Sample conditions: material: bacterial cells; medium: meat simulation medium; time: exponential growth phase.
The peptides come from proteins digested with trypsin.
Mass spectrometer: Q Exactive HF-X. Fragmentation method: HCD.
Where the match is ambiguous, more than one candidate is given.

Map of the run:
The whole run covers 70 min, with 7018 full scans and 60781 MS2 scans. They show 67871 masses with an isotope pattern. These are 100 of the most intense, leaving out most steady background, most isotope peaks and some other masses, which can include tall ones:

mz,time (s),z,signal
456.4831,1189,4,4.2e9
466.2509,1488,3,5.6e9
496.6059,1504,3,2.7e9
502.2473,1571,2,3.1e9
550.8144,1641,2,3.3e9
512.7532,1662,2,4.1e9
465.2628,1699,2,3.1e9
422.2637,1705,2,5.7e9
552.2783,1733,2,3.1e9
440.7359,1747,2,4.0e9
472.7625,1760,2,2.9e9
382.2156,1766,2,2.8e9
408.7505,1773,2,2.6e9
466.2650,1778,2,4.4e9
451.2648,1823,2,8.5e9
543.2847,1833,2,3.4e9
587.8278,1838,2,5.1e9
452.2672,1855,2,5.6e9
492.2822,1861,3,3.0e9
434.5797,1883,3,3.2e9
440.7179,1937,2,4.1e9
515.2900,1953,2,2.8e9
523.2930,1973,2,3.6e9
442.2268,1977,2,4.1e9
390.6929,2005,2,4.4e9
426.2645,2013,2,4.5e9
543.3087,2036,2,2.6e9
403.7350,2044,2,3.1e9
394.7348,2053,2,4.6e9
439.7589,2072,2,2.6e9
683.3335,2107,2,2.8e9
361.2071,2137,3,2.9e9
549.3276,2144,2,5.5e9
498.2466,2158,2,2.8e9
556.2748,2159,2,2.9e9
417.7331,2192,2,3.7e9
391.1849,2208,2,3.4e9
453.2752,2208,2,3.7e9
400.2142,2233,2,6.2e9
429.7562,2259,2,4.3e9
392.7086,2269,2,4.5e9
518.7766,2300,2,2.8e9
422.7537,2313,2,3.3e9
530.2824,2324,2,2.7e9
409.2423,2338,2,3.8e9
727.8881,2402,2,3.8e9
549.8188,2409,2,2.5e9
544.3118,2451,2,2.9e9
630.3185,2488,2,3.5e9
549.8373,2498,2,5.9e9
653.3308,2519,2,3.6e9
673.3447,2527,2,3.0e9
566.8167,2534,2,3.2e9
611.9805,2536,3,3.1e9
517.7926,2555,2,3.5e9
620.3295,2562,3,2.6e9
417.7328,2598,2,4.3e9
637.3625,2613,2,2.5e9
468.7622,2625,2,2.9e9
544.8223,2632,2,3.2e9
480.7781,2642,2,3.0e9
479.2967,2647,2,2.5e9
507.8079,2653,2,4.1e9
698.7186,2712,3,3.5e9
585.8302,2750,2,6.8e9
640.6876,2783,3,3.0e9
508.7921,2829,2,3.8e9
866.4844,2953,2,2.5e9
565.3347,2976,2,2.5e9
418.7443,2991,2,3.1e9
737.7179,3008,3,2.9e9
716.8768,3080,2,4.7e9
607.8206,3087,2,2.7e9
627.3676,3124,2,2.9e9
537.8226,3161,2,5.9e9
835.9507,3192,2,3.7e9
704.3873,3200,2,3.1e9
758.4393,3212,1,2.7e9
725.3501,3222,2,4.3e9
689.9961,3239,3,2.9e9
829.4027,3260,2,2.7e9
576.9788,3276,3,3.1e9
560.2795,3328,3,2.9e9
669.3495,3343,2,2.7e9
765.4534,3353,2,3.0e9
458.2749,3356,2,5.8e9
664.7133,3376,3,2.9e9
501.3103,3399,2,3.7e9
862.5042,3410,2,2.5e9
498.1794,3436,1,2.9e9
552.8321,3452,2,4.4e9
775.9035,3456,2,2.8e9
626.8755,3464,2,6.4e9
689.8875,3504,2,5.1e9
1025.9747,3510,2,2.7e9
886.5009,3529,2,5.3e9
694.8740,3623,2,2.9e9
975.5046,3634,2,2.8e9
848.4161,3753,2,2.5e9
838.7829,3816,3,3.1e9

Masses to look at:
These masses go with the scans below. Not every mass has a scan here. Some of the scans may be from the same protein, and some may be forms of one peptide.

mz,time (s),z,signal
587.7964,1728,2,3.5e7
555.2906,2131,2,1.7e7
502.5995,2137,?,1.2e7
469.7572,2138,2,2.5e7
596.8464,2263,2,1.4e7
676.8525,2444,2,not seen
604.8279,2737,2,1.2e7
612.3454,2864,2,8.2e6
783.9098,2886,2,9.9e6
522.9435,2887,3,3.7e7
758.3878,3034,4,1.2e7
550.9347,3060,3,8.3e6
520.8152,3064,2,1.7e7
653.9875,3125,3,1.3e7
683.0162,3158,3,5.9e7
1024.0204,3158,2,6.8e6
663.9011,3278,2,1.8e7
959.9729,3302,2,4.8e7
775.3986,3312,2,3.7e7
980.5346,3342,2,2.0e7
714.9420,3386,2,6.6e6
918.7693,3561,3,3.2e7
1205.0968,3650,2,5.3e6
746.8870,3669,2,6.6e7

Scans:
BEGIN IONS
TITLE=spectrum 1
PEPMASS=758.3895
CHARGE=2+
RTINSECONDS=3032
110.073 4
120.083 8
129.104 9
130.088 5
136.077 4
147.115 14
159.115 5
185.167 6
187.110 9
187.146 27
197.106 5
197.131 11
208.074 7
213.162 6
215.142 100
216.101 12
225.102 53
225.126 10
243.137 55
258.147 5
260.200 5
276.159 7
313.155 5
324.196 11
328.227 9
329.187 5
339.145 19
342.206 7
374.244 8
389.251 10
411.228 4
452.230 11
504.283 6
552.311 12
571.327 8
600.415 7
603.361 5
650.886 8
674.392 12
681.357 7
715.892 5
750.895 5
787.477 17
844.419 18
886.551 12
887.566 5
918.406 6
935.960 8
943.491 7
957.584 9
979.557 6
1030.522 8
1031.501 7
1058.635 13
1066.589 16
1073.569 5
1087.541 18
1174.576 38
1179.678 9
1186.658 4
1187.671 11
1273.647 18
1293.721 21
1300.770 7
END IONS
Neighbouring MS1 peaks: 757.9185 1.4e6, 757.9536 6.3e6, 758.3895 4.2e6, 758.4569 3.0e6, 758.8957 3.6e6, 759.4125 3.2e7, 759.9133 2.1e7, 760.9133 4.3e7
Peak annotations: y1-H2O 129.104 | y1-NH3 130.088 | imm(Y) 136.077 | y1 147.115 | internal-VS-CO 159.115 | internal-IV-CO 185.167 | internal-VS 187.110 | internal-IV 213.162 | a2 215.142 | b2-H2O 225.126 | b2 243.137 | y2-H2O 258.147 | y2 276.159 | b3-H2O 324.196 | b3 342.206 | b4-H2O 411.228 | y4 552.311 | y5 681.357 | y6 844.419 | y7 943.491 | y8 1030.522 | y9 1087.541 | y10 1174.576 | y11 1273.647
Candidates:
1) EIVSGSVYEYIEK (prob. 0.99)
From: GntR family transcriptional regulator (KII88_08425, A0AB35G174)
Apparently also in the isolation window: TLLETAVIAVDNKK, 2+, precursor 757.95. Ions: b3 328.227 | y4 504.283 | y6 674.392 | y7 787.477 | y8 886.551 | y9 957.584 | y10 1058.635 | y11 1187.671 | y12 1300.770

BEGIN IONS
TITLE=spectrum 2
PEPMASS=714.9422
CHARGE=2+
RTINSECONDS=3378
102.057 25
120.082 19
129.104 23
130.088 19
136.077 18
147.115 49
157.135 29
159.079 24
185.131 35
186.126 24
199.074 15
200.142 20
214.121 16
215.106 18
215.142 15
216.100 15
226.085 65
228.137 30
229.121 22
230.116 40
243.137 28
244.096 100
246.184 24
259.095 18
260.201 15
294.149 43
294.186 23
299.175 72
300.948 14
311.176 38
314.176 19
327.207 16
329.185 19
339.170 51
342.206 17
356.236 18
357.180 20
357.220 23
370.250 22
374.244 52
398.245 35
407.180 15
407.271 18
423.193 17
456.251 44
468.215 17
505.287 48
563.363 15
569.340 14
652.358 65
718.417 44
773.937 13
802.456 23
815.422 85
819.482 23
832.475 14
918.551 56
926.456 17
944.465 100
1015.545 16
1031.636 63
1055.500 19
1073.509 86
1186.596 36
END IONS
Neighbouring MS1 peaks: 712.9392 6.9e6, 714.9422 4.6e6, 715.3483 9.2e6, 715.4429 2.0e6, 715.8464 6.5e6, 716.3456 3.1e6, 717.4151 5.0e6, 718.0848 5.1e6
Peak annotations: imm(F) 120.082 | y1-H2O 129.104 | y1-NH3 130.088 | y1 147.115 | a2 157.135 | b2 185.131 | y2 294.186 | b3 299.175 | internal-LNV 327.207 | a4 370.250 | b4 398.245 | y3 407.271 | y5 563.363 | y7-NH3 802.456 | y7 819.482 | y8 918.551 | y9 1031.636
Candidates:
1) ALNVLVQQGVIFK (prob. 0.99)
From: GntR family transcriptional regulator (KII88_08425, A0AB35G174)

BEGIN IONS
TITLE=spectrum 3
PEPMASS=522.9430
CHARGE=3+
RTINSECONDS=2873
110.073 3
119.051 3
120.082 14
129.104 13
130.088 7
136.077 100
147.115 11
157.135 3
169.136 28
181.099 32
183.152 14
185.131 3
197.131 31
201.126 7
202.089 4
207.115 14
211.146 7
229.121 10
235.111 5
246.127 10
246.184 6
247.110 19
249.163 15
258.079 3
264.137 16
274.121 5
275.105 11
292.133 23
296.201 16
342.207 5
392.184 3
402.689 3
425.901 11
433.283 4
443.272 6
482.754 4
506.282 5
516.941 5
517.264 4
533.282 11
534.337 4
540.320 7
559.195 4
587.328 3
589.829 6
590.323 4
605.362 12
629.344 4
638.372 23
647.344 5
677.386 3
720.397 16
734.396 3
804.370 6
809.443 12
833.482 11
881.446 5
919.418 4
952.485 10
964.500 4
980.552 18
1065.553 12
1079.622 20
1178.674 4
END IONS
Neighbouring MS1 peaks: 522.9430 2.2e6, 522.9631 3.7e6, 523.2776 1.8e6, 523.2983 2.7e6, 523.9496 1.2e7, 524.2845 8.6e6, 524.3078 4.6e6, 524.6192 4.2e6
Peak annotations: imm(H) 110.073 | imm(F) 120.082 | y1-H2O 129.104 | y1-NH3 130.088 | imm(Y) 136.077 | y1 147.115 | internal-PL-CO 183.152 | y3^2 197.131 | internal-PL 211.146 | y2 246.184 | a2 264.137 | b2-H2O 274.121 | b2-NH3 275.105 | b2 292.133 | y11^3 425.901 | y8^2 482.754 | prec-H2O^3 516.941 | prec-NH3^3 517.264 | y9^2 533.282 | y4 540.320 | y11-H2O^2 629.344 | y5 677.386 | y8 964.500 | y9 1065.553
Candidates:
1) QYPLTGTEHFFVK (prob. 0.99)
From: GNAT family N-acetyltransferase (KIJ07_04635, A0ABS7V443)
Apparently also in the isolation window: YQPVVFLDATTGKK, 3+, precursor 522.96. Ions: y4 433.283 | b5 587.328 | y7 720.397 | b6 734.396 | y8 833.482 | y9 980.552 | y10 1079.622

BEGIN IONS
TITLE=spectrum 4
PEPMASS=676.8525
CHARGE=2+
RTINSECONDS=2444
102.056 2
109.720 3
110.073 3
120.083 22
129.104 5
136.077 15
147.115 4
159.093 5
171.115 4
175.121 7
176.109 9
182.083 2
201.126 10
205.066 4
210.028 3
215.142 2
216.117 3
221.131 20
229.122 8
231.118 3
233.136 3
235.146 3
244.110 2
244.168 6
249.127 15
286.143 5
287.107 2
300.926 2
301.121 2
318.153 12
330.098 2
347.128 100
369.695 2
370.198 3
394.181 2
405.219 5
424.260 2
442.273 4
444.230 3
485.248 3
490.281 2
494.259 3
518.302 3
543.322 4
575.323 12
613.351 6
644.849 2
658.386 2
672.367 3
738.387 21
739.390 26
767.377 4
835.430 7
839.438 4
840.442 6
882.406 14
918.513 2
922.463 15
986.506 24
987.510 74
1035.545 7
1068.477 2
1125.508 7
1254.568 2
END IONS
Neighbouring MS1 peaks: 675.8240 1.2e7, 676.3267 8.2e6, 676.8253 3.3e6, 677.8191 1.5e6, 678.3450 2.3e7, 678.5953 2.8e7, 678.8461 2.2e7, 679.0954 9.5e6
Peak annotations: imm(E) 102.056 | y1-H2O 129.104 | imm(Y) 136.077 | y1 147.115 | b2 171.115 | y2 244.168 | b3 318.153 | y4-H2O 424.260 | y4 442.273 | y5 543.322 | prec-CH4SO^2 644.849 | y6 672.367 | y7 835.430 | y8 922.463 | y9 1035.545
Candidates:
1) LGM(+15.99)LSYETPTPK (prob. 0.90)
From: Accessory Sec system protein Asp3 (asp3, A0AB35FZ26)

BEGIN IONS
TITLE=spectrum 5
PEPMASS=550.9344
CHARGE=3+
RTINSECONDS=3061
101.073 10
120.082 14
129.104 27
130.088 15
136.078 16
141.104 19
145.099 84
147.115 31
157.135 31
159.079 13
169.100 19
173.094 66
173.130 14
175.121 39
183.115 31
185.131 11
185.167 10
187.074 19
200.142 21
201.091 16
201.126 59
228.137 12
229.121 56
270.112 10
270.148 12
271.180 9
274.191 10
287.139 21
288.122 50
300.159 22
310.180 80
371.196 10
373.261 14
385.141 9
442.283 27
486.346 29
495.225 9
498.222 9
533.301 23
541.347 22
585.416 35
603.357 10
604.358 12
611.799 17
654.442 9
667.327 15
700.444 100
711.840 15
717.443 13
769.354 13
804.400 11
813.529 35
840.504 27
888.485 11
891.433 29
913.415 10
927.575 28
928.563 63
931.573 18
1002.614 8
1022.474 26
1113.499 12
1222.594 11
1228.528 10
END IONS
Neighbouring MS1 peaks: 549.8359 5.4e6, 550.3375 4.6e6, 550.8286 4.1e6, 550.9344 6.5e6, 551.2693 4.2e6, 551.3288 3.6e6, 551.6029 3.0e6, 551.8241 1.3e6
Peak annotations: y1-H2O 129.104 | y1-NH3 130.088 | imm(Y) 136.078 | y1 147.115 | a2 201.126 | b2 229.121 | internal-AES-H2O 270.112 | internal-AES 288.122 | b3 300.159 | y2 310.180 | internal-HELD 495.225 | b5-H2O 498.222 | y10^2 611.799 | y12^2 711.840 | y13^2 769.354 | y6 804.400 | y7 891.433 | y8 1022.474 | b10 1113.499 | y10 1222.594
Candidates:
1) LDAESLMSHELDYK (prob. 0.75)
2) other (prob. 0.25)

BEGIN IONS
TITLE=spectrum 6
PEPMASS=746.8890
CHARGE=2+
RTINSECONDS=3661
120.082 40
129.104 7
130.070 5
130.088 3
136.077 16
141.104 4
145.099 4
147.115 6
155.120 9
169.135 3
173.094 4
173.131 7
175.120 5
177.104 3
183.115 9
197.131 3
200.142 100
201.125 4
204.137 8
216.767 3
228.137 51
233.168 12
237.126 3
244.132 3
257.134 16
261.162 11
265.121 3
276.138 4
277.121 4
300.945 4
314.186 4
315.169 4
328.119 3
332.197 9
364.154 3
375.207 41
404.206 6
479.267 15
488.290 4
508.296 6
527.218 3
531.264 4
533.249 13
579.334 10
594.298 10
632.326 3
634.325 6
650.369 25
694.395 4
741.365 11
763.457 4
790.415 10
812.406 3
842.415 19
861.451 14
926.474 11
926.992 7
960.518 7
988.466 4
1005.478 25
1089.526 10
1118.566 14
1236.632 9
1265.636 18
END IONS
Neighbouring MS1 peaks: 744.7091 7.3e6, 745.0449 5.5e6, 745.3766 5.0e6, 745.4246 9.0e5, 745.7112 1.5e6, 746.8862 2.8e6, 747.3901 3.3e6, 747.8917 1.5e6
Peak annotations: imm(F) 120.082 | y1-H2O 129.104 | y1-NH3 130.088 | imm(Y) 136.077 | y1 147.115 | a2 200.142 | y2 204.137 | b2 228.137 | internal-IF-CO 233.168 | internal-YT-CO 237.126 | internal-IF 261.162 | internal-YT 265.121 | internal-FQ 276.138 | y3-H2O 314.186 | y3-NH3 315.169 | y3 332.197 | internal-TFD 364.154 | b3 375.207 | y4 479.267 | b4 488.290 | internal-YTFD 527.218 | y5 594.298 | b5-NH3 634.325 | y6 741.365 | y7 842.415 | y8 1005.478 | y9 1118.566 | y10 1265.636
Candidates:
1) NIFLYTFDFQGK (prob. 0.99)
From: GNAT family N-acetyltransferase (KIJ07_04635, A0ABS7V443)

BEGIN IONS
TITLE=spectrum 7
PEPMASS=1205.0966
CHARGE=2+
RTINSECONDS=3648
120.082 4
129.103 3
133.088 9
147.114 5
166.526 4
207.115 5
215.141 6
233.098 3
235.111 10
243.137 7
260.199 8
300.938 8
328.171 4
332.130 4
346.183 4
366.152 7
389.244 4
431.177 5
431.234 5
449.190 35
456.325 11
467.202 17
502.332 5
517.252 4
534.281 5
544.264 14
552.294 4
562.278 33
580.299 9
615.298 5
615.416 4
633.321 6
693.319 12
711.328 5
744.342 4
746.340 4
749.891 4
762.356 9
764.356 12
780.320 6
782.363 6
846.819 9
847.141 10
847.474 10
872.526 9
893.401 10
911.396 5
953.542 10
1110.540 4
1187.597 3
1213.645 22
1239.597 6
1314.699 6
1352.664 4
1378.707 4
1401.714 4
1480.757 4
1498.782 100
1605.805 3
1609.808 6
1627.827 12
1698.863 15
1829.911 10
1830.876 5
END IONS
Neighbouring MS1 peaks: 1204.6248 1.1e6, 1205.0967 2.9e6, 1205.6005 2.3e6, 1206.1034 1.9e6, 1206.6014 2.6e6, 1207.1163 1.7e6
Peak annotations: imm(F) 120.082 | y1-H2O 129.103 | y1 147.114 | a2 207.115 | internal-TI 215.141 | internal-MT 233.098 | b2 235.111 | internal-EL 243.137 | y2 260.199 | internal-MTI-H2O 328.171 | internal-MAE 332.130 | internal-MTI 346.183 | b3 366.152 | y3 389.244 | b4-H2O 449.190 | b4 467.202 | y4 502.332 | b5-H2O 562.278 | y5 615.416 | b6-H2O 693.319 | b6 711.328 | y13^2 749.891 | b7-H2O 764.356 | b7 782.363 | y7 872.526 | b8-H2O 893.401 | y10 1213.645 | y11 1314.699 | y12 1401.714 | y13-H2O 1480.757 | y13 1498.782 | y14-H2O 1609.808 | y14 1627.827 | y15 1698.863 | y16 1829.911
Candidates:
1) SFMTIMAEPSTPEDQELLELK (prob. 0.99)
From: GntR family transcriptional regulator (KII88_08425, A0AB35G174)

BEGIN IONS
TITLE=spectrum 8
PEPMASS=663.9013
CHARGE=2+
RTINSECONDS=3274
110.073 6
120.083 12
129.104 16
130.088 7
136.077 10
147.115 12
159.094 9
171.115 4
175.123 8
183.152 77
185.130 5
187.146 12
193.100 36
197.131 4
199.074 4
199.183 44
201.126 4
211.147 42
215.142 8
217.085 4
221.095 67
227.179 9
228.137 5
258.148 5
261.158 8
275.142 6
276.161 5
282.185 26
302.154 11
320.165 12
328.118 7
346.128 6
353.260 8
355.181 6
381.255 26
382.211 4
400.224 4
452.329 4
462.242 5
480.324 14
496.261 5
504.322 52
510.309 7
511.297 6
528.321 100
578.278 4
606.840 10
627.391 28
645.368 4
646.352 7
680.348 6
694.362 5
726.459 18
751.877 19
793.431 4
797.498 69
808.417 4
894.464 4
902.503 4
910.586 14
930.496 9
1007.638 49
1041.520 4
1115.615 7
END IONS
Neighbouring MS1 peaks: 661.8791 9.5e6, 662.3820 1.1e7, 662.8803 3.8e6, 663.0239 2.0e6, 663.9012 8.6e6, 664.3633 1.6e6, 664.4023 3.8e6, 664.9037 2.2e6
Peak annotations: y1-H2O 129.104 | y1-NH3 130.088 | imm(Y) 136.077 | y1 147.115 | internal-AV 171.115 | internal-PI-CO 183.152 | internal-IA 185.130 | a2 193.100 | internal-VP 197.131 | internal-PI 211.147 | b2 221.095 | internal-LN 228.137 | y2 261.158 | internal-PIA 282.185 | b3-H2O 302.154 | b3 320.165 | internal-VPIA 381.255 | internal-PGLN 382.211 | internal-PIAVV 480.324 | y10^2 504.322 | y5-NH3 511.297 | y5 528.321 | y6 627.391 | y7 726.459 | y8 797.498 | y9 910.586 | y10 1007.638
Candidates:
1) GYVPIAVVPGLNK (prob. 0.99)
From: GntR family transcriptional regulator (KII88_08425, A0AB35G174)

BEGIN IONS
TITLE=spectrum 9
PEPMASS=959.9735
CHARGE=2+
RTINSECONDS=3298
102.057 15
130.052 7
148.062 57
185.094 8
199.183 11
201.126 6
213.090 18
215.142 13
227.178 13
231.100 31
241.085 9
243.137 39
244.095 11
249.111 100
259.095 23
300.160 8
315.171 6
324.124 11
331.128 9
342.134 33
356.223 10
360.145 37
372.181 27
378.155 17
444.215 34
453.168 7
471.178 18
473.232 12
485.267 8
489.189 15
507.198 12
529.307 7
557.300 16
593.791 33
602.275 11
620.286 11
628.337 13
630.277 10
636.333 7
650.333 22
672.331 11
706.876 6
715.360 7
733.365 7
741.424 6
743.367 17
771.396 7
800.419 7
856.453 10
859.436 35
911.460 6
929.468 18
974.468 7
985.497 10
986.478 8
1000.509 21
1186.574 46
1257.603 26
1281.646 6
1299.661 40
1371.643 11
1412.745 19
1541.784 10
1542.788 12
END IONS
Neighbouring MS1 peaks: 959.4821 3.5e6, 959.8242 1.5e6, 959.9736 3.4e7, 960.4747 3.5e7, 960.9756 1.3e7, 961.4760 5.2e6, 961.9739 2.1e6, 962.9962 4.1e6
Peak annotations: imm(E) 102.057 | y1-H2O 130.052 | y1 148.062 | internal-IL-CO 199.183 | b2 201.126 | internal-IL 227.178 | y2-H2O 231.100 | internal-EE-H2O 241.085 | internal-EI 243.137 | internal-NE 244.095 | y2 249.111 | internal-EE 259.095 | internal-GEI 300.160 | b3 315.171 | internal-SNE 331.128 | internal-EIL 356.223 | y3-H2O 360.145 | internal-LEE 372.181 | y3 378.155 | b4 444.215 | internal-LEET 473.232 | internal-EILE 485.267 | y4-H2O 489.189 | y4 507.198 | a5 529.307 | b5 557.300 | b11^2 593.791 | y5-H2O 602.275 | y5 620.286 | b12^2 650.333 | b6 672.331 | b13^2 706.876 | y6-H2O 715.360 | y6 733.365 | b14^2 771.396 | b7 800.419 | b8-H2O 911.460 | b8 929.468 | b9 1000.509 | b11 1186.574 | b12-H2O 1281.646 | b12 1299.661 | b13 1412.745 | b14 1541.784 | b14 isotope 1542.788
Candidates:
1) LSNEIDKEAGEILEETE (prob. 0.99)
From: GNAT family N-acetyltransferase (KIJ07_04635, A0ABS7V443)
Apparently also in the isolation window: LTSFVNPWDPNAVDTSR, 2+, precursor 959.98. Ions: b2 215.142 | y8 859.436 | y9 974.468 | y11 1257.603 | y12 1371.643

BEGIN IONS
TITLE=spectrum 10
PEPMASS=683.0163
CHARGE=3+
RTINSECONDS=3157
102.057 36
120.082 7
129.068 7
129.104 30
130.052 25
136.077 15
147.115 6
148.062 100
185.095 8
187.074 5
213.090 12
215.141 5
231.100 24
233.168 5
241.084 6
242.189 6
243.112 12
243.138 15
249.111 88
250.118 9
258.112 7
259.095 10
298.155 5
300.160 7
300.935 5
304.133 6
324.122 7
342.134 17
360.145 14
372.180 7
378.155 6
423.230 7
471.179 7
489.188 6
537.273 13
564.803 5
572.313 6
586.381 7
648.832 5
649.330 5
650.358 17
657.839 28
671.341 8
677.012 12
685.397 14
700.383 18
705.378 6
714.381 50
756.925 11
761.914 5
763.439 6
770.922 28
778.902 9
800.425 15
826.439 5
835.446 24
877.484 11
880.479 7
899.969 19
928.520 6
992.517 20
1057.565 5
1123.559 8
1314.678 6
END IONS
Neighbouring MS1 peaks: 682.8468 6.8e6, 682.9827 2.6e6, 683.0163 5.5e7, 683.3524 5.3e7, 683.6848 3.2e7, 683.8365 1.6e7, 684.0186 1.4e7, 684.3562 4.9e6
Against scan 9, the neutral mass is about 128.09 Da heavier. The peaks in common include that scan's y1, y2 and y3. Moved by the same mass: scan 9's b4 to 572.313 (b5 here), b5 to 685.397 (b6 here), b6 to 800.425 (b7 here), b7 to 928.520 (b8 here), b8 to 1057.565 (b9 here).
Peak annotations: imm(E) 102.057 | internal-AG 129.068 | y1-H2O 130.052 | y1 148.062 | internal-GE 187.074 | internal-EI-CO 215.141 | y2-H2O 231.100 | internal-EE-H2O 241.084 | b2 242.189 | internal-EI 243.138 | y2 249.111 | internal-EAG 258.112 | internal-EE 259.095 | internal-GEI 300.160 | y3-H2O 360.145 | internal-LEE 372.180 | y3 378.155 | y4-H2O 489.188 | b10^2 564.803 | b5 572.313 | b12-H2O^2 648.832 | b12-NH3^2 649.330 | b12^2 657.839 | prec-H2O^3 677.012 | b6 685.397 | b13-H2O^2 705.378 | b13^2 714.381 | b14-H2O^2 761.914 | b14^2 770.922 | b7 800.425 | b15-H2O^2 826.439 | b15^2 835.446 | b16^2 899.969 | b8 928.520 | b9 1057.565 | b12 1314.678
Candidates:
1) KLSNEIDKEAGEILEETE (prob. 0.99)
From: GNAT family N-acetyltransferase (KIJ07_04635, A0ABS7V443)

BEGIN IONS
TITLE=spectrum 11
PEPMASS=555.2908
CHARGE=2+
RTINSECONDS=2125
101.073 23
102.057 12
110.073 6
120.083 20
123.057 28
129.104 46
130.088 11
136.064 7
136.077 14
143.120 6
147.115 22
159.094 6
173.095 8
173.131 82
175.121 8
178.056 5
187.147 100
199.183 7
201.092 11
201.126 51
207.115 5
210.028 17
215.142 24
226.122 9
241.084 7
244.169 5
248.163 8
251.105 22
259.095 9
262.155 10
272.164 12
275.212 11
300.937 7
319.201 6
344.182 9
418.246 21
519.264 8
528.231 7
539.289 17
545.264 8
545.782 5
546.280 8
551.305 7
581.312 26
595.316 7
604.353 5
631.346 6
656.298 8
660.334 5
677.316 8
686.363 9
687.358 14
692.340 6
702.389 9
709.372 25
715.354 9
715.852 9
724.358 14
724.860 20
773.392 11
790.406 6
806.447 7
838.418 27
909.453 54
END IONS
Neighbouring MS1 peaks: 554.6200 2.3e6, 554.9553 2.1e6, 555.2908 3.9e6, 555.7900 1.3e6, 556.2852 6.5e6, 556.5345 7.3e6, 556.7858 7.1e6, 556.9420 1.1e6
Peak annotations: imm(Q) 101.073 | imm(E) 102.057 | imm(Y) 136.077 | a2 173.131 | y1 175.121 | b2 201.126 | a3 244.169 | y2 262.155 | b3 272.164 | y4 418.246 | prec-H2O^2 546.280 | y5 581.312 | y6-NH3 692.340 | y6 709.372 | y7 838.418 | y8 909.453
Candidates:
1) SLAEQYGVSR (prob. 0.99)
From: GntR family transcriptional regulator (KII88_08425, A0AB35G174)

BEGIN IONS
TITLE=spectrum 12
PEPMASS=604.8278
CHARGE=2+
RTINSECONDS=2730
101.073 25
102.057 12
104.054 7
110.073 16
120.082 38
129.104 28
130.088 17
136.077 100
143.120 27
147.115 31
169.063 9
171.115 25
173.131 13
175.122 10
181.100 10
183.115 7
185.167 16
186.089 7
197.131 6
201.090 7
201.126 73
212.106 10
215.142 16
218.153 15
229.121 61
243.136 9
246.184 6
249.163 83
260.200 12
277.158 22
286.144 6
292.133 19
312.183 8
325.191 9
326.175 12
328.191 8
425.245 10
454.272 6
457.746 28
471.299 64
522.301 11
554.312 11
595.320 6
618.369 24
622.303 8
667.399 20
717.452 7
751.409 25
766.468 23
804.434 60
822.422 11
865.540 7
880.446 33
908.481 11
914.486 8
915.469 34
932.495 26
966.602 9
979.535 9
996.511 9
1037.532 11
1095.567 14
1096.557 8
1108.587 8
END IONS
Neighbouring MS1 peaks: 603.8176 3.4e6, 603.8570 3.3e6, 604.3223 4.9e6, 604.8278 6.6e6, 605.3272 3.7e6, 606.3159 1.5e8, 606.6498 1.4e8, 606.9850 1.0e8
Peak annotations: imm(Q) 101.073 | imm(E) 102.057 | imm(F) 120.082 | y1-H2O 129.104 | y1-NH3 130.088 | imm(Y) 136.077 | y1 147.115 | internal-QG 186.089 | internal-PN 212.106 | a2 249.163 | y2 260.200 | b2 277.158 | internal-YQ 292.133 | internal-PNL 325.191 | y4-NH3 454.272 | y8-H2O^2 457.746 | y4 471.299 | y5 618.369 | y7 804.434 | y8-H2O 914.486 | y8-NH3 915.469 | y8 932.495 | y9 1095.567
Candidates:
1) IYQGEFPNLK (prob. 0.99)
From: GntR family transcriptional regulator (KII88_08425, A0AB35G174)

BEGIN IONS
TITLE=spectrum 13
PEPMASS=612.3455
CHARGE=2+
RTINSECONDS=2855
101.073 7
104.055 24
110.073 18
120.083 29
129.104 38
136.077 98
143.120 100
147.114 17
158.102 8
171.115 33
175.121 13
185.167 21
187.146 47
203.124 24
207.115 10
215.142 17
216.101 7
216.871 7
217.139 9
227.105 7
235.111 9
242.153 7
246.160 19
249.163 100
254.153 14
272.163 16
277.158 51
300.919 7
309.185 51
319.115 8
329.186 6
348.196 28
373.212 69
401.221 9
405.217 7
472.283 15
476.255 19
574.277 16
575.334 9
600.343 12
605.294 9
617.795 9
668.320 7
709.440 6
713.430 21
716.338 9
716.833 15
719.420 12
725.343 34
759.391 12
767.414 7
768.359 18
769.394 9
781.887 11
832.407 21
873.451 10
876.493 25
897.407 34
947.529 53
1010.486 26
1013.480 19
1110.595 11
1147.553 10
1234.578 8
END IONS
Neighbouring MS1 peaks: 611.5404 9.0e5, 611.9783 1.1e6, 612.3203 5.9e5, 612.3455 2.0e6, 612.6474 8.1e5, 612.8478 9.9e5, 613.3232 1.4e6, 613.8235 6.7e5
Peak annotations: imm(Q) 101.073 | y1-H2O 129.104 | imm(Y) 136.077 | y1 147.114 | a2 249.163 | b2 277.158 | b3 348.196 | y3 373.212 | internal-YLQ 405.217 | y4 472.283 | y5 600.343 | y6 713.430 | y7 876.493 | y8 947.529 | y9 1110.595
Candidates:
1) LYAYLQVPEK (prob. 0.99)
From: Accessory Sec system protein Asp3 (asp3, A0AB35FZ26)
Apparently also in the isolation window: GITINTSHIEYETEAR, 3+, precursor 611.98. Ions: b2 171.115 | y1 175.121 | y2 246.160 | b3 272.163 | y4 476.255 | y5 605.294 | y6 768.359 | y7 897.407 | y8 1010.486 | y9 1147.553 | y10 1234.578

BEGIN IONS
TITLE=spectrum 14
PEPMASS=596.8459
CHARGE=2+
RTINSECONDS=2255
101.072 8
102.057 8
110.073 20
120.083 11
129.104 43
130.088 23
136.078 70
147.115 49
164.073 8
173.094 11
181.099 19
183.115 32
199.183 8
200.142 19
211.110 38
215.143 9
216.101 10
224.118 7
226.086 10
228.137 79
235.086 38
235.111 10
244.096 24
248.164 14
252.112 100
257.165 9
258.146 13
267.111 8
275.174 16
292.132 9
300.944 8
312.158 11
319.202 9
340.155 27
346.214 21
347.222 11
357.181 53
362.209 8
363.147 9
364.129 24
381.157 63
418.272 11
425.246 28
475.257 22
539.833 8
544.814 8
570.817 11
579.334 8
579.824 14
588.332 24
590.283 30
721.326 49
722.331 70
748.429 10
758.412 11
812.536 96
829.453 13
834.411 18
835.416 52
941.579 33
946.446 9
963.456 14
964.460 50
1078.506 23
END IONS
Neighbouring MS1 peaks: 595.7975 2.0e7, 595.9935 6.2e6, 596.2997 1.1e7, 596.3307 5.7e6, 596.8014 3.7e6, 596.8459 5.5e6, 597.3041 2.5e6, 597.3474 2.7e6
Peak annotations: imm(E) 102.057 | imm(H) 110.073 | y1-H2O 129.104 | y1-NH3 130.088 | y1 147.115 | a2 224.118 | b2-NH3 235.086 | b2 252.112 | b3-H2O 363.147 | b3-NH3 364.129 | b3 381.157 | y4 418.272 | prec-NH3^2 588.332 | y8 812.536 | y9 941.579
Candidates:
1) NHEPALIATVK (prob. 0.99)
From: Accessory Sec system protein Asp3 (asp3, A0AB35FZ26)
Apparently also in the isolation window: LNELMDEAQK, 2+, precursor 595.80. Ions: b2 228.137 | y2 275.174 | y3 346.214 | b3 357.181 | y4 475.257 | y5 590.283 | y6 721.326 | y7 834.411 | y8 963.456

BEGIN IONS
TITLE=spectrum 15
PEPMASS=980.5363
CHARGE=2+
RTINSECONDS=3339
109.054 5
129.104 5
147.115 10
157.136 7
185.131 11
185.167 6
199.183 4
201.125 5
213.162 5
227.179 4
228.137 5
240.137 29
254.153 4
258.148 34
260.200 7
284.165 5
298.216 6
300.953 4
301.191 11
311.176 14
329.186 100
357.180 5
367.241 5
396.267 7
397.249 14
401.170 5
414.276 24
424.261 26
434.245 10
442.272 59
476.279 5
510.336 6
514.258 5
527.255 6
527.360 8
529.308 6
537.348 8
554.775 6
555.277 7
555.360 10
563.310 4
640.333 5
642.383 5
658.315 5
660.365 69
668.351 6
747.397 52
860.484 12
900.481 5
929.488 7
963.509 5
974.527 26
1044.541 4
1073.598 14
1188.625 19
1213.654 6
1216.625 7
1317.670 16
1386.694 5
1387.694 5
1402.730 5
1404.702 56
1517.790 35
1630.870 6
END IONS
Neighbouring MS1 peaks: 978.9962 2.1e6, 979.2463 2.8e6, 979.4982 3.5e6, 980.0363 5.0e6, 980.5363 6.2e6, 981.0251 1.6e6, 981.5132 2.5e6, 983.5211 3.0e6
Peak annotations: y1-H2O 129.104 | y1 147.115 | internal-LA-CO 157.136 | internal-LA 185.131 | internal-II-CO 199.183 | internal-SL 201.125 | internal-II 227.179 | internal-NL 228.137 | b3-H2O 240.137 | b3 258.148 | y2 260.200 | internal-LAI 298.216 | a4 301.191 | b4-H2O 311.176 | b4 329.186 | internal-PSSE 401.170 | a5 414.276 | b5-H2O 424.261 | b5 442.272 | y4 476.279 | internal-PSSEL 514.258 | a6 527.360 | b6-H2O 537.348 | b6 555.360 | y5 563.310 | y6 660.365 | y7 747.397 | y8 860.484 | y9 974.527 | y10 1073.598 | y11 1188.625 | y12 1317.670 | y13-H2O 1386.694 | y13-H2O isotope 1387.694 | y13 1404.702 | y14 1517.790 | y15 1630.870
Candidates:
1) GSLAIISEDVNLSPSSELK isolated at M+1 (prob. 0.99)
From: Accessory Sec system protein Asp3 (asp3, A0AB35FZ26)

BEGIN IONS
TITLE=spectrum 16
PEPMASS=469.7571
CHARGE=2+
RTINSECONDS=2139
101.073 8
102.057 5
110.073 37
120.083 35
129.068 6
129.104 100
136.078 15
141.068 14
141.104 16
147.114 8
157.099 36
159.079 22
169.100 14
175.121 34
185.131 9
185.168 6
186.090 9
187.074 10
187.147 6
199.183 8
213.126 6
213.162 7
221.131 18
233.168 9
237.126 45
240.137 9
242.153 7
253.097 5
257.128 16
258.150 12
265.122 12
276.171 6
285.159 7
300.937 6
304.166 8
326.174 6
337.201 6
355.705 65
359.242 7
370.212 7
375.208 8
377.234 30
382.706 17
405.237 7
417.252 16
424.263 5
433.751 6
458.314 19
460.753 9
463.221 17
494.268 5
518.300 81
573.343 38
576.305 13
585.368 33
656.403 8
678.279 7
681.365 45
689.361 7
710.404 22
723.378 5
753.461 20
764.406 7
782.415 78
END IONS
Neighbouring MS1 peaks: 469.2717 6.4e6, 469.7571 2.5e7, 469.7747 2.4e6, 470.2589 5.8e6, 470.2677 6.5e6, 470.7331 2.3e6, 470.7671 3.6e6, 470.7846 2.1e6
Peak annotations: imm(E) 102.057 | a2 129.104 | imm(Y) 136.078 | b2 157.099 | y1 175.121 | internal-TY-CO 237.126 | b3-H2O 240.137 | b3 258.150 | internal-TY 265.122 | y2 304.166 | y6-H2O^2 382.706 | y3 417.252 | prec-H2O^2 460.753 | y4 518.300 | y5 681.365 | y6-H2O 764.406 | y6 782.415
Candidates:
1) GVTYTIER (prob. 0.99)
From: Accessory Sec system protein Asp3 (asp3, A0AB35FZ26)

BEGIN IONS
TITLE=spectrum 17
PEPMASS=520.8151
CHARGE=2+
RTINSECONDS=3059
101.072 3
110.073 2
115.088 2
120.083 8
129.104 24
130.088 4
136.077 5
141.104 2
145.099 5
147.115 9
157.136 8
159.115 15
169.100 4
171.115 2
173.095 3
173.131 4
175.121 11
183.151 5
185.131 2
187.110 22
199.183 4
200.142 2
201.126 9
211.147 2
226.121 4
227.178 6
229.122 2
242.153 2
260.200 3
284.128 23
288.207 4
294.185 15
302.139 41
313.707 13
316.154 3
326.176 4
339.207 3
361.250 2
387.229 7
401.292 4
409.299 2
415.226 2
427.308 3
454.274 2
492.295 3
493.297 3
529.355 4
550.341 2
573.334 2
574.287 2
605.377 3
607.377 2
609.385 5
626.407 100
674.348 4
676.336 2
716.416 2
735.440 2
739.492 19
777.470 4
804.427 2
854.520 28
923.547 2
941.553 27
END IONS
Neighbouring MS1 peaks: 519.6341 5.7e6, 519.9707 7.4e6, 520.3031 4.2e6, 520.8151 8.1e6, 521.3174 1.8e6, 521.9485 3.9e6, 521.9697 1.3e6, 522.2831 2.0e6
Peak annotations: imm(Q) 101.072 | a2 159.115 | b2-H2O 169.100 | y1 175.121 | internal-LP-CO 183.151 | b2 187.110 | internal-LL-CO 199.183 | internal-DL-CO 201.126 | internal-LP 211.147 | internal-PQ 226.121 | internal-LL 227.178 | internal-DL 229.122 | internal-QL 242.153 | b3-H2O 284.128 | y2 288.207 | b3 302.139 | y5^2 313.707 | internal-SDL 316.154 | internal-DLP 326.176 | internal-LPQ 339.207 | a4 387.229 | y3 401.292 | b4 415.226 | y4 529.355 | y5-NH3 609.385 | y5 626.407 | y6 739.492 | y7 854.520 | y8-H2O 923.547 | y8 941.553
Candidates:
1) VSDLPQLLR (prob. 0.99)
From: Accessory Sec system protein Asp3 (asp3, A0AB35FZ26)

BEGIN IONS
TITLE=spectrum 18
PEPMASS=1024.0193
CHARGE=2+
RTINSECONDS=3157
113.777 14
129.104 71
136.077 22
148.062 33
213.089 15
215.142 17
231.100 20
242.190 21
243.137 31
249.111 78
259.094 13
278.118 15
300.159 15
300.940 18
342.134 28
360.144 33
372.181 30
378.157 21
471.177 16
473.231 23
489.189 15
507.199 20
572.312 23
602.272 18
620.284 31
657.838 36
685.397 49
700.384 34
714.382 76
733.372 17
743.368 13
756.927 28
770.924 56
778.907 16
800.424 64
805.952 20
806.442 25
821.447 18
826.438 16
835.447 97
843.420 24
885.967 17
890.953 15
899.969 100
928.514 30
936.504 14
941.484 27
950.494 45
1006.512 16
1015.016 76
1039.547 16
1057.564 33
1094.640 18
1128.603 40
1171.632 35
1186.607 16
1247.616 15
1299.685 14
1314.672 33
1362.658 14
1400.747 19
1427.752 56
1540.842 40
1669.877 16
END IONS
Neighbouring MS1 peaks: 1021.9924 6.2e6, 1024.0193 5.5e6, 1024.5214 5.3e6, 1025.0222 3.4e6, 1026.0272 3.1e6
Same neutral mass as scan 10, in a different charge state and at about the same time. Shared peaks include scan 10's b12^2, b13^2, b14^2, b15^2, b16^2, y1, y2 and y3.
Peak annotations: y1 148.062 | internal-EI-CO 215.142 | y2-H2O 231.100 | b2 242.190 | internal-EI 243.137 | y2 249.111 | internal-EE 259.094 | internal-GEI 300.159 | y3-H2O 360.144 | internal-LEE 372.181 | y3 378.157 | internal-LEET 473.231 | y4-H2O 489.189 | y4 507.199 | b5 572.312 | y5-H2O 602.272 | y5 620.284 | b12^2 657.838 | b6 685.397 | b13^2 714.382 | y6 733.372 | b14^2 770.924 | b7 800.424 | b15-H2O^2 826.438 | b15^2 835.447 | b16^2 899.969 | b8 928.514 | b17-H2O^2 941.484 | b17^2 950.494 | prec-H2O^2 1015.016 | b9-H2O 1039.547 | b9 1057.564 | b10 1128.603 | y11 1247.616 | b12 1314.672 | b13 1427.752 | b14 1540.842 | b15 1669.877
Candidates:
1) KLSNEIDKEAGEILEETE (prob. 0.99)
From: GNAT family N-acetyltransferase (KIJ07_04635, A0ABS7V443)

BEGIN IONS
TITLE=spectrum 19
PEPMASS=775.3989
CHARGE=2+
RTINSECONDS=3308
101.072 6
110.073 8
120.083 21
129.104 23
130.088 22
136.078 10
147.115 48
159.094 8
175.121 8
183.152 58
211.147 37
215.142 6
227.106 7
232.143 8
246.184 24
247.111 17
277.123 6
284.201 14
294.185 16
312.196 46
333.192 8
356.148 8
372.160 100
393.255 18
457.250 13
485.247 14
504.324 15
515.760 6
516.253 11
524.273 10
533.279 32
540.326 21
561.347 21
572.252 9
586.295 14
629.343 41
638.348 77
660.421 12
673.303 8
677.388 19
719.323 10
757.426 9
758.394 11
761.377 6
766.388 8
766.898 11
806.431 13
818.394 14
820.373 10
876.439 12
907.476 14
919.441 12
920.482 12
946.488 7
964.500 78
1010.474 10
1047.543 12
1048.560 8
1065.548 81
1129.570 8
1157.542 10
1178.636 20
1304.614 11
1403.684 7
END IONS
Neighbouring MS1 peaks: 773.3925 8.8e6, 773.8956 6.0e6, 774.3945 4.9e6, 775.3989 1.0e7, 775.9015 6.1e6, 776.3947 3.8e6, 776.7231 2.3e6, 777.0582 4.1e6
Compared with scan 3, the neutral mass is about 17.02 Da lighter. The peaks in common include scan 3's y1, y2, y4, y5, y8, y9 and y9^2.
Peak annotations: imm(Q) 101.072 | imm(H) 110.073 | imm(F) 120.083 | y1-H2O 129.104 | y1-NH3 130.088 | imm(Y) 136.078 | y1 147.115 | internal-PL-CO 183.152 | internal-PL 211.147 | internal-LT 215.142 | y2 246.184 | a2 247.111 | internal-PLT-H2O 294.185 | internal-PLT 312.196 | b3 372.160 | y3 393.255 | a4 457.250 | b4 485.247 | y9-H2O^2 524.273 | y9^2 533.279 | y4 540.326 | b5 586.295 | y11-H2O^2 629.343 | y11^2 638.348 | y5 677.388 | prec-H2O^2 766.388 | y6 806.431 | y7 907.476 | y8-H2O 946.488 | y8 964.500 | b9 1010.474 | y9-H2O 1047.543 | y9 1065.548 | b10 1157.542 | y10 1178.636 | b11 1304.614 | b12 1403.684
Candidates:
1) (-17.03)-QYPLTGTEHFFVK (prob. 0.99)
From: GNAT family N-acetyltransferase (KIJ07_04635, A0ABS7V443)

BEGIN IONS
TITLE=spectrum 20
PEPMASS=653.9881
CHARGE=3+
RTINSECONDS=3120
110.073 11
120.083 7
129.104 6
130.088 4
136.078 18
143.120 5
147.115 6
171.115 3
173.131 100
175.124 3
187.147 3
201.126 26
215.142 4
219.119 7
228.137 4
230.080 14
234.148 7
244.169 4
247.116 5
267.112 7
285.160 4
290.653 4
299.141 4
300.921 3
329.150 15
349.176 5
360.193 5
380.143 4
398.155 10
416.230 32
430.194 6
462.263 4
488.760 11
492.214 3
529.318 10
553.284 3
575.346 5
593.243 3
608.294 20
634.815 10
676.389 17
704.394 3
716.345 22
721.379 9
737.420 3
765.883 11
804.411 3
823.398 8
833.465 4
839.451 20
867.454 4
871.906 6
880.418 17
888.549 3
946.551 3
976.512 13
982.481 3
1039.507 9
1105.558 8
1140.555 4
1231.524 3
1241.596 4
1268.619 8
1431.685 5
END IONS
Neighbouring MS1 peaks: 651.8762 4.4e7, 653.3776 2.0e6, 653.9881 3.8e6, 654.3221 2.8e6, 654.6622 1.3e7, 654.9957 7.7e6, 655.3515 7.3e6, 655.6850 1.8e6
Peak annotations: imm(H) 110.073 | imm(F) 120.083 | imm(Y) 136.078 | a2 173.131 | y1 175.124 | b2 201.126 | internal-LN 228.137 | internal-ND 230.080 | internal-NDV 329.150 | y4 416.230 | b4 430.194 | y8^2 488.760 | internal-NDVY 492.214 | y5 529.318 | y9^2 553.284 | internal-YYEH 593.243 | y10^2 634.815 | y6 676.389 | y11^2 716.345 | y12^2 765.883 | y13^2 823.398 | y7 839.451 | y14-NH3^2 871.906 | y14^2 880.418 | y8 976.512 | y9 1105.558 | y10 1268.619 | y11 1431.685
Candidates:
1) SLNDVYYEHYFLPSGR (prob. 0.99)
From: Accessory Sec system protein Asp3 (asp3, A0AB35FZ26)
Apparently also in the isolation window: HEMPIITTGDYELLDSK, 3+, precursor 654.66. Ions: y1 147.115 | y2 234.148 | b2 267.112 | y3 349.176 | b3 398.155 | y4 462.263 | y5 575.346 | b5 608.294 | y6 704.394 | b6 721.379 | y7 867.454 | y8 982.481 | y9 1039.507 | y10 1140.555

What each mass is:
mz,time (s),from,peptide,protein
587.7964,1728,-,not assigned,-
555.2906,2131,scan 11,SLAEQYGVSR,GntR family transcriptional regulator (A0AB35G174)
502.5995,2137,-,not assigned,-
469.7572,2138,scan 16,GVTYTIER,asp3
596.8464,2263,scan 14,NHEPALIATVK,asp3
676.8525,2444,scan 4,LGM(+15.99)LSYETPTPK,asp3
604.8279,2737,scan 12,IYQGEFPNLK,GntR family transcriptional regulator (A0AB35G174)
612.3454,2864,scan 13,LYAYLQVPEK,asp3
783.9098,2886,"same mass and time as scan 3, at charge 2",QYPLTGTEHFFVK,GNAT family N-acetyltransferase (A0ABS7V443)
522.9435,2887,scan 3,QYPLTGTEHFFVK,GNAT family N-acetyltransferase (A0ABS7V443)
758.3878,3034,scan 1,EIVSGSVYEYIEK,GntR family transcriptional regulator (A0AB35G174)
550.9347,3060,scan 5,LDAESLMSHELDYK (uncertain),-
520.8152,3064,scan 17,VSDLPQLLR,asp3
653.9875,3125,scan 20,SLNDVYYEHYFLPSGR,asp3
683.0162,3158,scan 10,KLSNEIDKEAGEILEETE,GNAT family N-acetyltransferase (A0ABS7V443)
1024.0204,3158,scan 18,KLSNEIDKEAGEILEETE,GNAT family N-acetyltransferase (A0ABS7V443)
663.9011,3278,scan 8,GYVPIAVVPGLNK,GntR family transcriptional regulator (A0AB35G174)
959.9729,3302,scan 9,LSNEIDKEAGEILEETE,GNAT family N-acetyltransferase (A0ABS7V443)
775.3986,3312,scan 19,(-17.03)-QYPLTGTEHFFVK,GNAT family N-acetyltransferase (A0ABS7V443)
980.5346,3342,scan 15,GSLAIISEDVNLSPSSELK isolated at M+1,asp3
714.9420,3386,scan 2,ALNVLVQQGVIFK,GntR family transcriptional regulator (A0AB35G174)
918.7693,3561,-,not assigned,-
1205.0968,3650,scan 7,SFMTIMAEPSTPEDQELLELK,GntR family transcriptional regulator (A0AB35G174)
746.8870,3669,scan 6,NIFLYTFDFQGK,GNAT family N-acetyltransferase (A0ABS7V443)

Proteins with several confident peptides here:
- Scans 1, 2, 7, 8, 11 and 12: 6 peptides of GntR family transcriptional regulator (KII88_08425, A0AB35G174). These scans cover residues 17-26, 32-41, 47-59, 145-170 and 179-199 of its 242 residues.
- Scans 3, 6, 9, 10, 18 and 19: 4 peptides of GNAT family N-acetyltransferase (KIJ07_04635, A0ABS7V443). These scans cover residues 96-107 and 123-153 of its 153 residues.
- Scans 4, 13, 14, 15, 16, 17 and 20: 7 peptides of Accessory Sec system protein Asp3 (asp3, A0AB35FZ26). These scans cover residues 25-40, 57-73, 156-165, 212-222, 255-273 and 306-317 of its 347 residues.